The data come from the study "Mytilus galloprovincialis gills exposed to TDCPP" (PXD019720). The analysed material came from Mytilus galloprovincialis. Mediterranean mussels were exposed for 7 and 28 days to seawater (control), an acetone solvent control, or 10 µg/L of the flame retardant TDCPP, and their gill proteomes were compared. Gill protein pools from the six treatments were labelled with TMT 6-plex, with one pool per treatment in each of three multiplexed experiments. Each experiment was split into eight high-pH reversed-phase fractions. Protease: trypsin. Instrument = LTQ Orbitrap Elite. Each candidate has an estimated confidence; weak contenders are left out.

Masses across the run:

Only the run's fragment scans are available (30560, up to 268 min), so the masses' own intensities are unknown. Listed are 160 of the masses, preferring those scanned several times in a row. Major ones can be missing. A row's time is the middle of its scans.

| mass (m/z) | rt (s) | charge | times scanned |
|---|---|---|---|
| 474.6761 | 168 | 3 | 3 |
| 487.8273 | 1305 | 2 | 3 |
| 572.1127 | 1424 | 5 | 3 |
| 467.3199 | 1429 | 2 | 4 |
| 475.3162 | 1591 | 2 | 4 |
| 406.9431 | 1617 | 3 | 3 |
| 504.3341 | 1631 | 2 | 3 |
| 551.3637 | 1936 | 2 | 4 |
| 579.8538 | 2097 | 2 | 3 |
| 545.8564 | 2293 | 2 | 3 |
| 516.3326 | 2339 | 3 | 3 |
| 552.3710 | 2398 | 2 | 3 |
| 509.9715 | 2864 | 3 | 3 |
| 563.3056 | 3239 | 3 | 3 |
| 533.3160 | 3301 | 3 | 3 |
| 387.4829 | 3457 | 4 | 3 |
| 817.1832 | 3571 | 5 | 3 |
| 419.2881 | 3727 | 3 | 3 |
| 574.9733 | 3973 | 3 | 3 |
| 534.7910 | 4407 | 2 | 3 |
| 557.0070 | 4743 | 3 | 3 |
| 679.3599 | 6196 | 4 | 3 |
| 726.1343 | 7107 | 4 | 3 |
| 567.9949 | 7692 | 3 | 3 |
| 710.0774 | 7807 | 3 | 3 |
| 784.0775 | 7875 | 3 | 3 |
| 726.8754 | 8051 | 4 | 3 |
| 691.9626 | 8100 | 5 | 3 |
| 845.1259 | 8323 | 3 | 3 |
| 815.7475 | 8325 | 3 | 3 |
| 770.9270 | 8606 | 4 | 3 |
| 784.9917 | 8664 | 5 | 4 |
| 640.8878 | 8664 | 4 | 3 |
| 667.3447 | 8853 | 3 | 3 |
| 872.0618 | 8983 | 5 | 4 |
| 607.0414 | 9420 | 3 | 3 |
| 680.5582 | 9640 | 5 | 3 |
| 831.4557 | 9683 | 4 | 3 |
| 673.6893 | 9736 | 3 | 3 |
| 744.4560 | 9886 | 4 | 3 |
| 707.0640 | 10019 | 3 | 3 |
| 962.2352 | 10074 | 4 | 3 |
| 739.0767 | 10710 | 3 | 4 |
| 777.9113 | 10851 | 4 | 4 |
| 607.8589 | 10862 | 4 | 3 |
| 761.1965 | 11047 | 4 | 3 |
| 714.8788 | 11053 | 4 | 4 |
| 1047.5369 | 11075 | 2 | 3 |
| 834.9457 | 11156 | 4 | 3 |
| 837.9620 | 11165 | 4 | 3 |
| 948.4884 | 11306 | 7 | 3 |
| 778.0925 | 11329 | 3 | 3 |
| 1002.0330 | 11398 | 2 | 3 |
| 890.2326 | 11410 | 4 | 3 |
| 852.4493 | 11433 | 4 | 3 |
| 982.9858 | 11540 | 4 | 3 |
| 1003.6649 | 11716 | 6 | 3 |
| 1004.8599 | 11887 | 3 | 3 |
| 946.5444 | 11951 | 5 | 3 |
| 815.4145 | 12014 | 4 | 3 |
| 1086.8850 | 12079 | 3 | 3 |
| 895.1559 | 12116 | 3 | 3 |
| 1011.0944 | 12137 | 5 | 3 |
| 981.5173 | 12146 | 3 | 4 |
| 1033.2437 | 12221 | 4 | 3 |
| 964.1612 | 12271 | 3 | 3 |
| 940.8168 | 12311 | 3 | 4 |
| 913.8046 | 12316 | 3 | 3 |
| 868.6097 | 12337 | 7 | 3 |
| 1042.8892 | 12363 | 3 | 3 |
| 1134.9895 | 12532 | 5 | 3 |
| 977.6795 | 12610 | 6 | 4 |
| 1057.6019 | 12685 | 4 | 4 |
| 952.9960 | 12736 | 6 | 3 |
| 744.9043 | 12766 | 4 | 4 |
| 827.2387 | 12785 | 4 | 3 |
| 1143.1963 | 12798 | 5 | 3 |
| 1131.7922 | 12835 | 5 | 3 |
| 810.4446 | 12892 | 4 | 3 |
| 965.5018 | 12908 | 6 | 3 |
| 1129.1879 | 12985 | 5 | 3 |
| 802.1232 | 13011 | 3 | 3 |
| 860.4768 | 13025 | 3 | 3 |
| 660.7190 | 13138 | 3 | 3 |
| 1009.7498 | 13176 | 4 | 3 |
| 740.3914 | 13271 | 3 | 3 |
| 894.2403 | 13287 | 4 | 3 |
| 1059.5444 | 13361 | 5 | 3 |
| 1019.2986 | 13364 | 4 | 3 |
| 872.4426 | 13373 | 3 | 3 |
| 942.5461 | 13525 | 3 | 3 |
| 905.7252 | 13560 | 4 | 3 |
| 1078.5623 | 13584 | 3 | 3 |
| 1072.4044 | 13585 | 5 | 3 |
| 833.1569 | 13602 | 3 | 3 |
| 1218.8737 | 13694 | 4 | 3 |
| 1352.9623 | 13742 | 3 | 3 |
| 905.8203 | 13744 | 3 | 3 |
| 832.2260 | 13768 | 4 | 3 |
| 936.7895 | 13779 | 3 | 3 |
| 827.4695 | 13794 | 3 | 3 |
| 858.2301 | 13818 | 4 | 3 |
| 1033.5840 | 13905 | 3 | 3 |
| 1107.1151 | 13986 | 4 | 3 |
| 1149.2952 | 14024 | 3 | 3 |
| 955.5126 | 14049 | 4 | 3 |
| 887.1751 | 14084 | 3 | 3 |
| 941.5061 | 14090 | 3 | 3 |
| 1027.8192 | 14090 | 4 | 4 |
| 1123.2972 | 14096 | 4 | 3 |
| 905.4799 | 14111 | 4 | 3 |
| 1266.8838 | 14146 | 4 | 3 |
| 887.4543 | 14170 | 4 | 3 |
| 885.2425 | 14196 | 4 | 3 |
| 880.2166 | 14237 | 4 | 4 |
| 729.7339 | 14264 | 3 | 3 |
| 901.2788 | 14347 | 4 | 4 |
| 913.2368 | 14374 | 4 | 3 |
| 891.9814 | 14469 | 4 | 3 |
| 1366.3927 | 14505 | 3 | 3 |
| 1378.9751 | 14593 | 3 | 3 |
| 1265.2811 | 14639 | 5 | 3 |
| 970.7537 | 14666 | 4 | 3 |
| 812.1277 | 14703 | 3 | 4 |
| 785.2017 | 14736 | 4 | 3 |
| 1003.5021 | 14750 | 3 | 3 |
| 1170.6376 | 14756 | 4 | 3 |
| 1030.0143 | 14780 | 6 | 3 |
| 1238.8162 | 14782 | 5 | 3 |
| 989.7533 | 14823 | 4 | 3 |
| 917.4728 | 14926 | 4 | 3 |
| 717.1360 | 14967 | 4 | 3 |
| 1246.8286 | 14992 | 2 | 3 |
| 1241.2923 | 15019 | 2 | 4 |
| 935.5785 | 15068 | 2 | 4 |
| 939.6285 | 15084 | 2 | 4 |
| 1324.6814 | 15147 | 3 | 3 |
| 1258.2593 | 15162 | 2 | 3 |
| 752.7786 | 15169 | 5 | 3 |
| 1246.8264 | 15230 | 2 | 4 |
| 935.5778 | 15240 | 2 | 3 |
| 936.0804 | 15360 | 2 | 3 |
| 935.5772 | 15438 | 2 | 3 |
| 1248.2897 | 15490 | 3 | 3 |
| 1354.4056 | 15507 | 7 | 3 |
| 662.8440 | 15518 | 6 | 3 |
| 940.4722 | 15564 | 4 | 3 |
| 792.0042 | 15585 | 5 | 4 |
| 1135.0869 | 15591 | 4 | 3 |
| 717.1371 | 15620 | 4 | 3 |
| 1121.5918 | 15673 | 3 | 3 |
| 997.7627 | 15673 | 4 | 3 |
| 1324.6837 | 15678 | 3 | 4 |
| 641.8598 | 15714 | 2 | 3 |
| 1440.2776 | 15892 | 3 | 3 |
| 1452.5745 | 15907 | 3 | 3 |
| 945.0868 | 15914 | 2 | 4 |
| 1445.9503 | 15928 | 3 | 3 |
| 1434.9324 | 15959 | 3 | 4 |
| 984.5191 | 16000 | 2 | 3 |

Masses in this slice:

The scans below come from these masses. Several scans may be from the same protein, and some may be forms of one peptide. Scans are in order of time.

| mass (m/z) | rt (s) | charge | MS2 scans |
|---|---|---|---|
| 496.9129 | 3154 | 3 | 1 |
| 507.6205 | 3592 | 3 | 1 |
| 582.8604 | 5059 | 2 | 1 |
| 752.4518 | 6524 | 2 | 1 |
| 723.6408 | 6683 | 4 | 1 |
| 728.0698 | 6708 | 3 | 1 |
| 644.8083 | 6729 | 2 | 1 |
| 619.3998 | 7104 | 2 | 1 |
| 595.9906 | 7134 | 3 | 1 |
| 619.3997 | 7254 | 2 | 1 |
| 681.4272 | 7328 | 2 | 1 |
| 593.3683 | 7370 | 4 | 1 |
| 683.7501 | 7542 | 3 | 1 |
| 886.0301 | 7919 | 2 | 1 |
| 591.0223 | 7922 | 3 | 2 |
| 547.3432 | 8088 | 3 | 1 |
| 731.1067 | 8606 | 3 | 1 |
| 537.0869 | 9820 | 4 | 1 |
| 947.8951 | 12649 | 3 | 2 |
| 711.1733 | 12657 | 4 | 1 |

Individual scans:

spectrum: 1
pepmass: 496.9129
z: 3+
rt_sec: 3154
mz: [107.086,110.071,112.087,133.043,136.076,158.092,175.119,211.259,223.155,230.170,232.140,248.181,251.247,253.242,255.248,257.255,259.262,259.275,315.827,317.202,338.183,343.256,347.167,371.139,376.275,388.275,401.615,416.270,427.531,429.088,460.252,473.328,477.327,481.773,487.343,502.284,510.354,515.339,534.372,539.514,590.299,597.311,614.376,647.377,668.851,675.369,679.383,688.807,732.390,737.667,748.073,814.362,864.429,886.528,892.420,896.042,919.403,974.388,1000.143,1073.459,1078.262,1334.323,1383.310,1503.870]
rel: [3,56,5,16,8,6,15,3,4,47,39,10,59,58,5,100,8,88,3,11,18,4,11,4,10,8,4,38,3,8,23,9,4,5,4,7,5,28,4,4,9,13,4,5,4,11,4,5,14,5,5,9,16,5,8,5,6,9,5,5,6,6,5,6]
Top candidate: (tmt)-SVVC(cam)GC(cam)HIDGR
Certainty: very high
Peaks accounted for: 110.071: imm(H), 112.087: imm(R-17), 133.043: imm(C(cam)), 158.092: y1-17, 175.119: y1, 230.170: whole tag, 232.140: y2, 317.202: b1, 347.167: y3, 388.275: a2, 416.270: b2, 460.252: y4, 487.343: a3, 515.339: b3, 597.311: y5, 647.377: a4, 675.369: b4, 732.390: b5, 814.362: y7, 864.429: a6, 892.420: b6, 974.388: y8, 1073.459: y9

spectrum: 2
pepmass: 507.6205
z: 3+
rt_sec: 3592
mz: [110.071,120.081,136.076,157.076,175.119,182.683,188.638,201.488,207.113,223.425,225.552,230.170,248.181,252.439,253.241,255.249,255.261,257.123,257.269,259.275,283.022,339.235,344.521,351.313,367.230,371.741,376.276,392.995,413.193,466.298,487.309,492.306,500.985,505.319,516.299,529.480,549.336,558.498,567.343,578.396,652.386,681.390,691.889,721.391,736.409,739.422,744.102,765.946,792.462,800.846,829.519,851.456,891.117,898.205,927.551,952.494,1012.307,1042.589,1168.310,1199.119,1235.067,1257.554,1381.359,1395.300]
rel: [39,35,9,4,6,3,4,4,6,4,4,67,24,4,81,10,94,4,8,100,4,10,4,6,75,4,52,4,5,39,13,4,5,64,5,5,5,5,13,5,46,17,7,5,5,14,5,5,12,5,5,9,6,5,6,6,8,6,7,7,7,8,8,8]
Top candidate: (tmt)-HVTNTSFEK(tmt)
Certainty: very high
Peaks accounted for: 110.071: imm(H), 120.081: imm(F), 230.170: whole tag, 339.235: a1, 367.230: b1, 376.276: y1, 466.298: b2, 487.309: y2-18, 505.319: y2, 549.336: b3-18, 567.343: b3, 652.386: y3, 681.390: b4, 739.422: y4, 851.456: b6-18

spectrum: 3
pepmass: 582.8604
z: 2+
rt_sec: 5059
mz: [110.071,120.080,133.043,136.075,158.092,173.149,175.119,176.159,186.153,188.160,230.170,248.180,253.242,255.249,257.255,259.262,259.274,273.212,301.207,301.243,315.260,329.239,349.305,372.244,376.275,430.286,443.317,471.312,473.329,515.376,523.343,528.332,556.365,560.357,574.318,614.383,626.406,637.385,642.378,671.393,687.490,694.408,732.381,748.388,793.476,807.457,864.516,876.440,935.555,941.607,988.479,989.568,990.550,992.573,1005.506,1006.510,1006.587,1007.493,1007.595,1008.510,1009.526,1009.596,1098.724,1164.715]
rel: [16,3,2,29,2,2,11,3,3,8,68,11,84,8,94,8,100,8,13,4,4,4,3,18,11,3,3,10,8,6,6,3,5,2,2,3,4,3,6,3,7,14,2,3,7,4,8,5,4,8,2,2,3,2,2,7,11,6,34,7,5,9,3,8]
Top candidate: (tmt)-AAVGNFK(tmt)
Certainty: very high
Peaks accounted for: 120.080: imm(F), 230.170: whole tag, 273.212: a1, 301.207: b1, 372.244: b2, 376.275: y1, 443.317: a3, 471.312: b3, 523.343: y2, 528.332: b4, 614.383: a5, 637.385: y3, 642.378: b5, 694.408: y4, 793.476: y5, 864.516: y6, 1164.715: p

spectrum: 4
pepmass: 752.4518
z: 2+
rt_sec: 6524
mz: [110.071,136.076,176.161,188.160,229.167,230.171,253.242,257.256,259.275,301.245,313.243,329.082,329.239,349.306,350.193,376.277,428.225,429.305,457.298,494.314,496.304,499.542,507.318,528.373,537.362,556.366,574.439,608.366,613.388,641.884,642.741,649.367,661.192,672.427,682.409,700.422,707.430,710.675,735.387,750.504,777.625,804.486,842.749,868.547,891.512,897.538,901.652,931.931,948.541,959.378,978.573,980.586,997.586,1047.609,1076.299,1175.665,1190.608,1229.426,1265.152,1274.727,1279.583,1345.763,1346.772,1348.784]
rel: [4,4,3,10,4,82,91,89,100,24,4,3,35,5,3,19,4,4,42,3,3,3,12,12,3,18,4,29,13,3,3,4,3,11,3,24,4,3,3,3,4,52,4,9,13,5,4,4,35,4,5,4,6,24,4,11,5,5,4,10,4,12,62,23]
Top candidate: (tmt)-VQVGSPVTMK(tmt)
Certainty: very high
Peaks accounted for: 230.171: whole tag, 301.245: a1, 329.239: b1, 376.277: y1, 429.305: a2, 457.298: b2, 507.318: y2, 528.373: a3, 556.366: b3, 608.366: y3, 613.388: b4, 672.427: a5, 682.409: b5-18, 700.422: b5, 707.430: y4, 804.486: y5, 891.512: y6, 948.541: y7, 997.586: b8, 1047.609: y8, 1175.665: y9

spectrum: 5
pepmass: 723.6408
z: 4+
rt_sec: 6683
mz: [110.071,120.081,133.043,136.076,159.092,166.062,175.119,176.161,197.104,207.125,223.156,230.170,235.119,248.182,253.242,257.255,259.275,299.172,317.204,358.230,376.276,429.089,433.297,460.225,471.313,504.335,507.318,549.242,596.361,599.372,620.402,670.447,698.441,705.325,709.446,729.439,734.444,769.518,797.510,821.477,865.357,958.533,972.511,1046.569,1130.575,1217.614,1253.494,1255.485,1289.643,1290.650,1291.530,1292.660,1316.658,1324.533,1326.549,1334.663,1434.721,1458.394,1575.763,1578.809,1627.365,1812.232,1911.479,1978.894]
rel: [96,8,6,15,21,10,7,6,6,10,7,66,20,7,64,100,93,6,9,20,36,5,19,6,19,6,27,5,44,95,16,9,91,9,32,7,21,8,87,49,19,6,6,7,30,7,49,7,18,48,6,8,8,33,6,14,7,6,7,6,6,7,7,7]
Top candidate: (tmt)-QIQVVPHEGGALVSSDSHSNLMK(tmt)
Certainty: low
Alternative assignments: (tmt)-QLQVVPHEGGALVSSDSHSNLMK(tmt) (low)
These differ only by I and L, which have the same mass.
Peaks accounted for, assuming the first: 110.071: imm(H), 230.170: whole tag, 299.172: internal GGAL, 358.230: b1, 376.276: y1, 471.313: b2, 507.318: y2, 549.242: internal PHEGGA, 599.372: b3, 620.402: y3, 670.447: a4, 698.441: b4, 734.444: y4, 769.518: a5, 797.510: b5, 821.477: y5, 958.533: y6, 1316.658: y10-18, 1334.663: y10

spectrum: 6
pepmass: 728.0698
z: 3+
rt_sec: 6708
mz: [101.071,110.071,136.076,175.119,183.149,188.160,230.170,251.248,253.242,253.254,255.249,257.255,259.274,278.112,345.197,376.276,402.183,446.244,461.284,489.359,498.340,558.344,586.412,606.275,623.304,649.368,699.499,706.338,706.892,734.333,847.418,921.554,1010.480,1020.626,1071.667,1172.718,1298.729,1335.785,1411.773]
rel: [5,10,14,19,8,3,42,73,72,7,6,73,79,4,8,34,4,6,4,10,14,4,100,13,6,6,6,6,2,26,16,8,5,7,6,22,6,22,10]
Top candidate: (tmt)-DTC(cam)QLYTESK(tmt)PLIR
Certainty: very high
Peaks accounted for: 101.071: imm(Q), 136.076: imm(Y), 175.119: y1, 230.170: whole tag, 345.197: b1, 402.183: internal C(cam)QL, 446.244: b2, 498.340: y4, 606.275: b3, 706.338: a4, 734.333: b4, 847.418: b5, 1010.480: b6, 1071.667: y7, 1172.718: y8, 1335.785: y9
Likely interfering peptide: (tmt)-GK(tmt)NYVYNNAIPIK(tmt) [z=3] - 376.276: y1, 489.359: y2, 586.412: y3, 699.499: y4, 921.554: b4, 1020.626: b5, 1411.773: b8

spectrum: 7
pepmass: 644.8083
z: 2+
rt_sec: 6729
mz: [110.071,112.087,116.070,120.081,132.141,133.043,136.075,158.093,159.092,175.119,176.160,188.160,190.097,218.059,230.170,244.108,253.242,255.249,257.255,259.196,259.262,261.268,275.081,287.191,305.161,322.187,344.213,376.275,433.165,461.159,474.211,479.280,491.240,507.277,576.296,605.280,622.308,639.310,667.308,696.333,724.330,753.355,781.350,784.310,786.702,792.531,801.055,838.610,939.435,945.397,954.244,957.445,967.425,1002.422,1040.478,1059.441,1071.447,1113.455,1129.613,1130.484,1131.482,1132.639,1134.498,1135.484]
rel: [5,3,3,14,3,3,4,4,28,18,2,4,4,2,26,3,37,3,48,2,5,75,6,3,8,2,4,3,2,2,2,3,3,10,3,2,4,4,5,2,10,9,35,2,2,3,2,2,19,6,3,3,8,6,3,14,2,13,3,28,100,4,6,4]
Top candidate: (tmt)-GGYC(cam)GGWFR
Certainty: very high
Peaks accounted for: 112.087: imm(R-17), 120.081: imm(F), 133.043: imm(C(cam)), 136.075: imm(Y), 158.093: y1-17, 159.092: imm(W), 175.119: y1, 230.170: whole tag, 259.196: a1, 275.081: internal C(cam)GG, 287.191: b1, 305.161: y2-17, 322.187: y2, 344.213: b2, 461.159: internal C(cam)GGW, 479.280: a3, 491.240: y3-17, 507.277: b3, 605.280: y5-17, 622.308: y5, 639.310: a4, 667.308: b4, 696.333: a5, 724.330: b5, 753.355: a6, 781.350: b6, 939.435: a7, 945.397: y7, 967.425: b7, 1002.422: y8

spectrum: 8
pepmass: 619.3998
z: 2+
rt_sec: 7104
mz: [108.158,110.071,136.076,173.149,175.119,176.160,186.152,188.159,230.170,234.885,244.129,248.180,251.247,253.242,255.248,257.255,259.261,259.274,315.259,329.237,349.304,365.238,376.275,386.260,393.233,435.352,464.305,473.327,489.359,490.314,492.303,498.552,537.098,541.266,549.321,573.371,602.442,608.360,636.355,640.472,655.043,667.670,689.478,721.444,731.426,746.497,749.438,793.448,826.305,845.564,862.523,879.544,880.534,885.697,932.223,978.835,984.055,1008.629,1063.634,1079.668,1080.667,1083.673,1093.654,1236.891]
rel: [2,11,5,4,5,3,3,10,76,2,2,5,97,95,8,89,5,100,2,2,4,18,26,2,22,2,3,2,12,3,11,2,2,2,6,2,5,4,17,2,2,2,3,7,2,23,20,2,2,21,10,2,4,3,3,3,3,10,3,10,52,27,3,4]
Top candidate: (tmt)-YVGSLIK(tmt)
Certainty: very high
Peaks accounted for: 136.076: imm(Y), 230.170: whole tag, 244.129: internal VGS, 365.238: a1, 376.275: y1, 393.233: b1, 464.305: a2, 489.359: y2, 492.303: b2, 549.321: b3, 602.442: y3, 608.360: a4, 636.355: b4, 689.478: y4, 721.444: a5, 731.426: b5-18, 746.497: y5, 749.438: b5, 845.564: y6, 862.523: b6

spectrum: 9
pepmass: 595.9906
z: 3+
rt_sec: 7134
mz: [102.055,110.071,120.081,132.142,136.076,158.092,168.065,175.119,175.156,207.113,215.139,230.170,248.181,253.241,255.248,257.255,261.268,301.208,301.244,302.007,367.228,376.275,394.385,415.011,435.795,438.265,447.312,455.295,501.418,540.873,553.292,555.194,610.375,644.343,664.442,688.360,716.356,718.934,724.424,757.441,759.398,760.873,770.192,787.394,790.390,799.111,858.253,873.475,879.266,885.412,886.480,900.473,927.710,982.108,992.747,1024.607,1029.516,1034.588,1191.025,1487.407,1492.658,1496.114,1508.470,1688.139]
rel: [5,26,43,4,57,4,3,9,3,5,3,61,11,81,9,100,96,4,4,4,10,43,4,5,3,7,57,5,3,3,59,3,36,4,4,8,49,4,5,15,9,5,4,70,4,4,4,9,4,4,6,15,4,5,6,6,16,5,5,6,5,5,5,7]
Top candidate: (tmt)-HADYALEFYAK(tmt)
Certainty: very high
Peaks accounted for: 102.055: imm(E), 110.071: imm(H), 120.081: imm(F), 136.076: imm(Y), 230.170: whole tag, 367.228: b1, 376.275: y1, 438.265: b2, 447.312: y2, 553.292: b3, 610.375: y3, 688.360: a4, 716.356: b4, 757.441: y4, 759.398: a5, 787.394: b5, 886.480: y5, 900.473: b6, 1029.516: b7

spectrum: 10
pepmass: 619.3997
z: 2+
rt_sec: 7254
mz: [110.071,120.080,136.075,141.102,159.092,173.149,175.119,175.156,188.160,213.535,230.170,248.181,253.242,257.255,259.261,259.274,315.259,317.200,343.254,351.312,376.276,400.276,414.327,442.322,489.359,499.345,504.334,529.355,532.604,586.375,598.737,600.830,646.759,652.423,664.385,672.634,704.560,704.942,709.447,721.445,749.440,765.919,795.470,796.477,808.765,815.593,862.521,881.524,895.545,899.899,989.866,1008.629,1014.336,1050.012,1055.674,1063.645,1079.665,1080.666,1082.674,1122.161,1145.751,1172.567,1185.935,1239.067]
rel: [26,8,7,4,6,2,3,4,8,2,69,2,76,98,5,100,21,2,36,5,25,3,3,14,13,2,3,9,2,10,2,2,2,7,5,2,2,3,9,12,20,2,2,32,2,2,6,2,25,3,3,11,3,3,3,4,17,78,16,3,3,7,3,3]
Top candidate: (tmt)-LVSGYLK(tmt)
Certainty: very high
Peaks accounted for: 136.075: imm(Y), 230.170: whole tag, 315.259: a1, 343.254: b1, 376.276: y1, 414.327: a2, 442.322: b2, 489.359: y2, 529.355: b3, 586.375: b4, 652.423: y3, 709.447: y4, 721.445: a5, 749.440: b5, 796.477: y5, 862.521: b6, 895.545: y6

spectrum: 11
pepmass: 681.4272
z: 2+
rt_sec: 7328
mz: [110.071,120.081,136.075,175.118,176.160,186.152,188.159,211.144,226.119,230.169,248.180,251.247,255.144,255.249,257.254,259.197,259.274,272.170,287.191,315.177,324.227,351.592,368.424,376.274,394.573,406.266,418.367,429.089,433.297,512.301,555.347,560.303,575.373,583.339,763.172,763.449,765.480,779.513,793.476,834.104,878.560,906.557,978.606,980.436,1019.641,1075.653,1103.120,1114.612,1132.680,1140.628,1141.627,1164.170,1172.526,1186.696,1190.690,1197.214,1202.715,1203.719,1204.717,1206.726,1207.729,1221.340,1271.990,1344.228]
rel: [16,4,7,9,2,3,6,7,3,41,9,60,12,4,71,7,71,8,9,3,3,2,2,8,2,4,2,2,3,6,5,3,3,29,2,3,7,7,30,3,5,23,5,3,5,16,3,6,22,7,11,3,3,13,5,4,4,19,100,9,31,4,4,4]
Top candidate: (tmt)-GPAGAPLILAPR
Certainty: very high
Peaks accounted for: 175.118: y1, 226.119: internal PAG, 230.169: whole tag, 255.144: y2-17, 259.197: a1, 272.170: y2, 287.191: b1, 324.227: internal PLI, 512.301: b4, 555.347: a5, 583.339: b5, 765.480: a7, 779.513: y7, 793.476: b7, 878.560: a8, 906.557: b8, 978.606: y10, 1019.641: b9, 1075.653: y11

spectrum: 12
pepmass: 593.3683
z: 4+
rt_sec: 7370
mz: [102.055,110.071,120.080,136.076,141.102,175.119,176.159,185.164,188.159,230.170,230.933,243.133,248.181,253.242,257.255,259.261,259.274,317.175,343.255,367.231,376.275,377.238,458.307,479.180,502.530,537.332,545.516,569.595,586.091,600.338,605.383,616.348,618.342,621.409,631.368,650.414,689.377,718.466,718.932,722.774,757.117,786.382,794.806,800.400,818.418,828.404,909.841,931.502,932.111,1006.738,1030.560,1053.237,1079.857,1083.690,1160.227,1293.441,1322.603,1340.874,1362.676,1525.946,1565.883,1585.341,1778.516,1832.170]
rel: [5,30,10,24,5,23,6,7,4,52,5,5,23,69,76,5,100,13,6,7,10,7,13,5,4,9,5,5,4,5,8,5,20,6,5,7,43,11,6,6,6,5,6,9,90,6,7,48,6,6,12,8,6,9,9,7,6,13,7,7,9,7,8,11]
Top candidate: (tmt)-K(tmt)K(tmt)EPAVVIEAC(cam)GLLR
Certainty: very high
Peaks accounted for: 102.055: imm(E), 175.119: y1, 230.170: whole tag, 367.231: internal PAVV, 458.307: y4, 618.342: y5, 621.409: b5^2+, 689.377: y6, 800.400: y7-18, 818.418: y7, 931.502: y8, 1030.560: y9, 1340.874: b6

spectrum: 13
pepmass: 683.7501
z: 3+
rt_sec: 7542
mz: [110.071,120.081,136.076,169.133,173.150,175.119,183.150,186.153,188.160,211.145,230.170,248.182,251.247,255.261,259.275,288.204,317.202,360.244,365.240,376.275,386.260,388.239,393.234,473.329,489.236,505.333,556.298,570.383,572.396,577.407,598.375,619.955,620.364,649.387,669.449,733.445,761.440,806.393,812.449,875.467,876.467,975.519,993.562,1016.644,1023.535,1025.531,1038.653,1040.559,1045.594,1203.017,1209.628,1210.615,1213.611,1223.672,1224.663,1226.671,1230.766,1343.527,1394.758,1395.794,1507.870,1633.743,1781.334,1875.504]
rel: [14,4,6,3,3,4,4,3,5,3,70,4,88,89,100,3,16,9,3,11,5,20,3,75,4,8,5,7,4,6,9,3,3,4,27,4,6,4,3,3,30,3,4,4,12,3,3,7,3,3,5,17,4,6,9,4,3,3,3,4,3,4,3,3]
Top candidate: (tmt)-SAPIYDFK(tmt)PVPK(tmt)
Certainty: very high
Peaks accounted for: 120.081: imm(F), 136.076: imm(Y), 230.170: whole tag, 317.202: b1, 360.244: a2, 376.275: y1, 388.239: b2, 473.329: y2, 489.236: internal PIYD, 570.383: a4, 572.396: y3, 598.375: b4, 620.364: internal DFK(tmt), 669.449: y4, 733.445: a5, 761.440: b5, 876.467: b6, 993.562: internal PIYDFK(tmt), 1023.535: b7

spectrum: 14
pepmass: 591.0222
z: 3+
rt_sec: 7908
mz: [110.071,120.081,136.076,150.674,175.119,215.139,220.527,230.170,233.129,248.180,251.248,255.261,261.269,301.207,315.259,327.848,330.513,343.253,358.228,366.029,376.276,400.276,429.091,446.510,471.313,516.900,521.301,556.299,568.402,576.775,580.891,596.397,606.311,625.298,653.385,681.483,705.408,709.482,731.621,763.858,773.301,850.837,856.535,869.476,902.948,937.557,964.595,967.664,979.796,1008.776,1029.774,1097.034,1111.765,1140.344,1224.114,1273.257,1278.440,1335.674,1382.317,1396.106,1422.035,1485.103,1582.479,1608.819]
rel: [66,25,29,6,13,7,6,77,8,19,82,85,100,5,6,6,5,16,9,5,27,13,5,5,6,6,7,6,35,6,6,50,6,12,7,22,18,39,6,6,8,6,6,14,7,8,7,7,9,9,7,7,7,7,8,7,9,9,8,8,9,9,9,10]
Top candidate: (tmt)-LGPVIPPYNSQK(tmt)
Certainty: very high
Peaks accounted for: 136.076: imm(Y), 230.170: whole tag, 315.259: a1, 343.253: b1, 376.276: y1, 400.276: b2, 568.402: a4, 596.397: b4, 681.483: a5, 705.408: y4, 709.482: b5

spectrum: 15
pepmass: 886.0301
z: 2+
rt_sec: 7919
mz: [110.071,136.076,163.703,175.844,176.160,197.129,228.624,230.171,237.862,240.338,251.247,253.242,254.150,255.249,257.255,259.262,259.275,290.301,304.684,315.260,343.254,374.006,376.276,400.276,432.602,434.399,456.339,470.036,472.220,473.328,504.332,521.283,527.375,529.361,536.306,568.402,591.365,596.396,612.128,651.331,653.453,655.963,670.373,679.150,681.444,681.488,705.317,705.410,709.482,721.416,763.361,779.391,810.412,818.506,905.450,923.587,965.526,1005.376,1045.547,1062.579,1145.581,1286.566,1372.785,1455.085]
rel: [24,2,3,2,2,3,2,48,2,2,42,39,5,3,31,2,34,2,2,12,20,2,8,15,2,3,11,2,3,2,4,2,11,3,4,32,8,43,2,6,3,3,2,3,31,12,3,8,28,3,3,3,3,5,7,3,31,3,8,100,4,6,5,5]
Same neutral mass as scan 14, at another charge and at about the same time. Shared peaks include scan 14's b1, b2, b4, b5, y1 and y4.
Top candidate: (tmt)-LGPVIPPYNSQK(tmt)
Certainty: very high
Peaks accounted for: 136.076: imm(Y), 230.171: whole tag, 254.150: internal GPV, 315.260: a1, 343.254: b1, 376.276: y1, 400.276: b2, 472.220: internal PPYN, 504.332: y2, 568.402: a4, 591.365: y3, 596.396: b4, 681.488: a5, 705.410: y4, 709.482: b5, 965.526: y6, 1045.547: y7-17, 1062.579: y7

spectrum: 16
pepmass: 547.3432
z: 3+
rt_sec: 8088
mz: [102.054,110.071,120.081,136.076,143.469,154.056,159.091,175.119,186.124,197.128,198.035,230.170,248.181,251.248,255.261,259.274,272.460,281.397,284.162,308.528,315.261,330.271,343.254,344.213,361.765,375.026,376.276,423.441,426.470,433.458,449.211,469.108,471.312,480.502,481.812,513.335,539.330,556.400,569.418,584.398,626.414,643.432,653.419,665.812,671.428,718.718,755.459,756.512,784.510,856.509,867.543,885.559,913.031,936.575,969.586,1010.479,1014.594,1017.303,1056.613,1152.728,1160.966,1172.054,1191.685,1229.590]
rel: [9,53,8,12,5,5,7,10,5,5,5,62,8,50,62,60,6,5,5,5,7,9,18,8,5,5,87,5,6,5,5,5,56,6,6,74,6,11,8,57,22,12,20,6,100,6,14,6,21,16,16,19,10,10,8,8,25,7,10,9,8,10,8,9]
Top candidate: (tmt)-LQLSLTELHK(tmt)
Certainty: very high
Peaks accounted for: 102.054: imm(E), 110.071: imm(H), 230.170: whole tag, 315.261: a1, 343.254: b1, 376.276: y1, 471.312: b2, 513.335: y2, 556.400: a3, 584.398: b3, 626.414: y3, 643.432: a4, 653.419: b4-18, 671.428: b4, 755.459: y4, 756.512: a5, 784.510: b5, 856.509: y5, 867.543: b6-18, 885.559: b6, 969.586: y6, 1014.594: b7, 1056.613: y7

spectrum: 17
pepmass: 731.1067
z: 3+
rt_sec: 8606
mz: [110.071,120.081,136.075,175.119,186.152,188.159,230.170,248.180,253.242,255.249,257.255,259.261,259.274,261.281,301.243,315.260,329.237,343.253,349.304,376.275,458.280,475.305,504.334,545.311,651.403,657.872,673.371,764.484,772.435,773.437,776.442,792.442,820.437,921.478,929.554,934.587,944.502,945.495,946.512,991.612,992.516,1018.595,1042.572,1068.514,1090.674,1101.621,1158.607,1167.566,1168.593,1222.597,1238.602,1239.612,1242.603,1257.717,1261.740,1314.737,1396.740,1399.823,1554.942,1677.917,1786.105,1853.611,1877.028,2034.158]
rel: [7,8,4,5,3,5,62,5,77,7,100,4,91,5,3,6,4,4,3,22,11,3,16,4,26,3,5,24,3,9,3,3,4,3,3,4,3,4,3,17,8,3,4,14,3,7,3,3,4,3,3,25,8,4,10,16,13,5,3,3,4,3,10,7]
Top candidate: (tmt)-IDK(tmt)DGNVGGILFQK(tmt)
Certainty: very high
Peaks accounted for: 120.081: imm(F), 230.170: whole tag, 315.260: a1, 343.253: b1, 376.275: y1, 458.280: b2, 504.334: y2, 651.403: y3, 657.872: b9^2+, 764.484: y4, 934.587: y6, 991.612: y7, 1090.674: y8, 1101.621: b6, 1257.717: b8, 1261.740: y10, 1314.737: b9

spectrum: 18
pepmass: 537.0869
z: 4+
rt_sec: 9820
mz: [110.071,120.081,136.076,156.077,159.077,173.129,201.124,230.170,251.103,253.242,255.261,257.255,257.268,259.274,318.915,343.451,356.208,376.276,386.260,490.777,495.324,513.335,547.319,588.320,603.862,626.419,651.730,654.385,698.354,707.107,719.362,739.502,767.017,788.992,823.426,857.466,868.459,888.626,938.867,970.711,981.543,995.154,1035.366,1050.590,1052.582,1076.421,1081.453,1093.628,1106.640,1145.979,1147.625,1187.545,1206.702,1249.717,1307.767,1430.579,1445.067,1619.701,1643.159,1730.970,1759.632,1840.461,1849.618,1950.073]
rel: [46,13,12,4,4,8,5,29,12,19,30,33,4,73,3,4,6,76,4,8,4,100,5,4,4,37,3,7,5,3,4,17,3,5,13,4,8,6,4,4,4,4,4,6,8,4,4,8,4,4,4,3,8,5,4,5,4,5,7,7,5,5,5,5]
Top candidate: (tmt)-YK(tmt)DDLITVLLHK(tmt)
Certainty: very high
Peaks accounted for: 110.071: imm(H), 136.076: imm(Y), 173.129: internal TV-28, 201.124: internal TV, 230.170: whole tag, 376.276: y1, 490.777: b4^2+, 495.324: y2-18, 513.335: y2, 547.319: b5^2+, 588.320: internal K(tmt)DD, 603.862: b6^2+, 626.419: y3, 654.385: b7^2+, 739.502: y4, 1093.628: b5, 1307.767: b7

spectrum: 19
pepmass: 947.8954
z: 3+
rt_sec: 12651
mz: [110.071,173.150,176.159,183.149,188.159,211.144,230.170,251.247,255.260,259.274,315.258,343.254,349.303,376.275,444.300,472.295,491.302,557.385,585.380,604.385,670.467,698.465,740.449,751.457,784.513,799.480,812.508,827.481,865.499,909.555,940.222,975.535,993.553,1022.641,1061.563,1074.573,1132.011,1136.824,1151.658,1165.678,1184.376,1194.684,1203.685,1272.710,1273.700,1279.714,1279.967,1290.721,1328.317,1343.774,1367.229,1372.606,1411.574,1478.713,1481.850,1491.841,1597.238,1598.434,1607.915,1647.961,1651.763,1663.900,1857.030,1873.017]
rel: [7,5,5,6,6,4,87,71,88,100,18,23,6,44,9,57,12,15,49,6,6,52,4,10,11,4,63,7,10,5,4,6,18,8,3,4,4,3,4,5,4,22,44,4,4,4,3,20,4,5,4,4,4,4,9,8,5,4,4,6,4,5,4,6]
Top candidate: (tmt)-IELLNPLGDK(tmt)SPIQNFLDK(tmt)
Certainty: very high
Peaks accounted for: 183.149: internal PL-28, 211.144: internal PL, 230.170: whole tag, 315.258: a1, 343.254: b1, 376.275: y1, 444.300: a2, 472.295: b2, 491.302: y2, 557.385: a3, 585.380: b3, 604.385: y3, 670.467: a4, 698.465: b4, 740.449: internal PLGDK(tmt), 751.457: y4, 784.513: a5, 812.508: b5, 827.481: internal PLGDK(tmt)S, 865.499: y5, 909.555: b6, 975.535: y6-18, 993.553: y6, 1022.641: b7, 1194.684: b9, 1203.685: y8, 1272.710: y9-18, 1273.700: y9-17, 1290.721: y9, 1647.961: y10

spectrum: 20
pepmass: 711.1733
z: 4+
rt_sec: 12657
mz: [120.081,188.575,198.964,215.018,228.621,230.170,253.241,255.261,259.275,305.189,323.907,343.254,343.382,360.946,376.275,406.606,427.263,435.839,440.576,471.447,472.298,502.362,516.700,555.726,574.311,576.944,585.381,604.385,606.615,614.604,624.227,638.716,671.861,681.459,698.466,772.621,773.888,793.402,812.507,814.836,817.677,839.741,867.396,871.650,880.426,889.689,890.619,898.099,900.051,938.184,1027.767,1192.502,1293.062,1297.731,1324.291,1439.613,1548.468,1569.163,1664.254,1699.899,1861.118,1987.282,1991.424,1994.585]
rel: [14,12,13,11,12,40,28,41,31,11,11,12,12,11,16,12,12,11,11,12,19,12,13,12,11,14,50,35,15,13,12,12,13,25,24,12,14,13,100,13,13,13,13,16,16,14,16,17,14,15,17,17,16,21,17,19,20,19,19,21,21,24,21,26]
Same neutral mass as scan 19, in a different charge state and at about the same time. The peaks in common include that scan's b1, b2, b3, b4, b5, y1 and y3.
Top candidate: (tmt)-IELLNPLGDK(tmt)SPIQNFLDK(tmt)
Certainty: high
Peaks accounted for: 120.081: imm(F), 230.170: whole tag, 343.254: b1, 376.275: y1, 472.298: b2, 585.381: b3, 604.385: y3, 698.466: b4, 812.507: b5

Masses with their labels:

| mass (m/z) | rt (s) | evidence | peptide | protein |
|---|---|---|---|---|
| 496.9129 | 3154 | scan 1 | (tmt)-SVVC(cam)GC(cam)HIDGR | Fucokinase (A0A8B6H0N6) |
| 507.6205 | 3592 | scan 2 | (tmt)-HVTNTSFEK(tmt) | Dynein heavy chain, axonemal (A0A8B6GK18) |
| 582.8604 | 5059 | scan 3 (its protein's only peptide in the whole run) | (tmt)-AAVGNFK(tmt) | Intraflagellar transport protein 56 (A0A8B6C9P1) (rests on one peptide) |
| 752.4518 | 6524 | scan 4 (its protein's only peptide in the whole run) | (tmt)-VQVGSPVTMK(tmt) | Ciliogenesis-associated TTC17-interacting protein (A0A8B6ELN6) (rests on one peptide) |
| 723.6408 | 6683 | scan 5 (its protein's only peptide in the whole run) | (tmt)-QIQVVPHEGGALVSSDSHSNLMK(tmt) (I or L uncertain) | Small heat shock protein 24.1 (G3GAE5) (rests on one peptide) |
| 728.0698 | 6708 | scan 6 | (tmt)-DTC(cam)QLYTESK(tmt)PLIR | Uncharacterized protein (A0A8B6DR16) |
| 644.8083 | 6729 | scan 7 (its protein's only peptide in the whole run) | (tmt)-GGYC(cam)GGWFR | Defensin (H9AXM9) (rests on one peptide) |
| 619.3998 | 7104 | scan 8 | (tmt)-YVGSLIK(tmt) | Dynein heavy chain, axonemal (A0A8B6GK18) |
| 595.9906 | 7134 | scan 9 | (tmt)-HADYALEFYAK(tmt) | UspA domain-containing protein (A0A8B6H6V5) |
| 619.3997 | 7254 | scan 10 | (tmt)-LVSGYLK(tmt) | Phosphoacetylglucosamine mutase (A0A8B6DE11) |
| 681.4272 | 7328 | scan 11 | (tmt)-GPAGAPLILAPR | Protein quaking (A0A8B6EVJ5) |
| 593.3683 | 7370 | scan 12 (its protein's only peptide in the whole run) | (tmt)-K(tmt)K(tmt)EPAVVIEAC(cam)GLLR | Armadillo repeat-containing protein 6 (A0A8B6HU75) (rests on one peptide) |
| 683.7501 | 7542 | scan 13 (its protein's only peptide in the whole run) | (tmt)-SAPIYDFK(tmt)PVPK(tmt) | Uncharacterized protein (A0A8B6CQP4) (rests on one peptide) |
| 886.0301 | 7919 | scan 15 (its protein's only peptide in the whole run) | (tmt)-LGPVIPPYNSQK(tmt) | Uncharacterized protein (A0A8B6HSY5) (rests on one peptide) |
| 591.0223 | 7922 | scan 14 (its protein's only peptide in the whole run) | (tmt)-LGPVIPPYNSQK(tmt) | Uncharacterized protein (A0A8B6HSY5) (rests on one peptide) |
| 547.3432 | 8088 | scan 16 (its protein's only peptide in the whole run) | (tmt)-LQLSLTELHK(tmt) | Uncharacterized protein (A0A8B6FZZ5) (rests on one peptide) |
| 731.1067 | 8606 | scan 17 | (tmt)-IDK(tmt)DGNVGGILFQK(tmt) | Fucokinase (A0A8B6H0N6) |
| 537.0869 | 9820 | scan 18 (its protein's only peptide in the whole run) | (tmt)-YK(tmt)DDLITVLLHK(tmt) | CS domain-containing protein (A0A8B6DIV7) (rests on one peptide) |
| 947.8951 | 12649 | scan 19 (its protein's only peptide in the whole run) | (tmt)-IELLNPLGDK(tmt)SPIQNFLDK(tmt) | Methylmalonyl-CoA epimerase, mitochondrial (A0A8B6GJD7) (rests on one peptide) |
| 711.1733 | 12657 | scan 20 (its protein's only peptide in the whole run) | (tmt)-IELLNPLGDK(tmt)SPIQNFLDK(tmt) | Methylmalonyl-CoA epimerase, mitochondrial (A0A8B6GJD7) (rests on one peptide) |

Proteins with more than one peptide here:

- Scans 1 and 17: 2 peptides of Fucokinase (MGAL_10B040793, A0A8B6H0N6). These scans cover residues 188-201 and 389-399 of its 1087 residues.
- Scans 2 and 8: 2 peptides of Dynein heavy chain, axonemal (MGAL_10B040134, A0A8B6GK18). These scans cover residues 3014-3022 and 3545-3551 of its 5247 residues.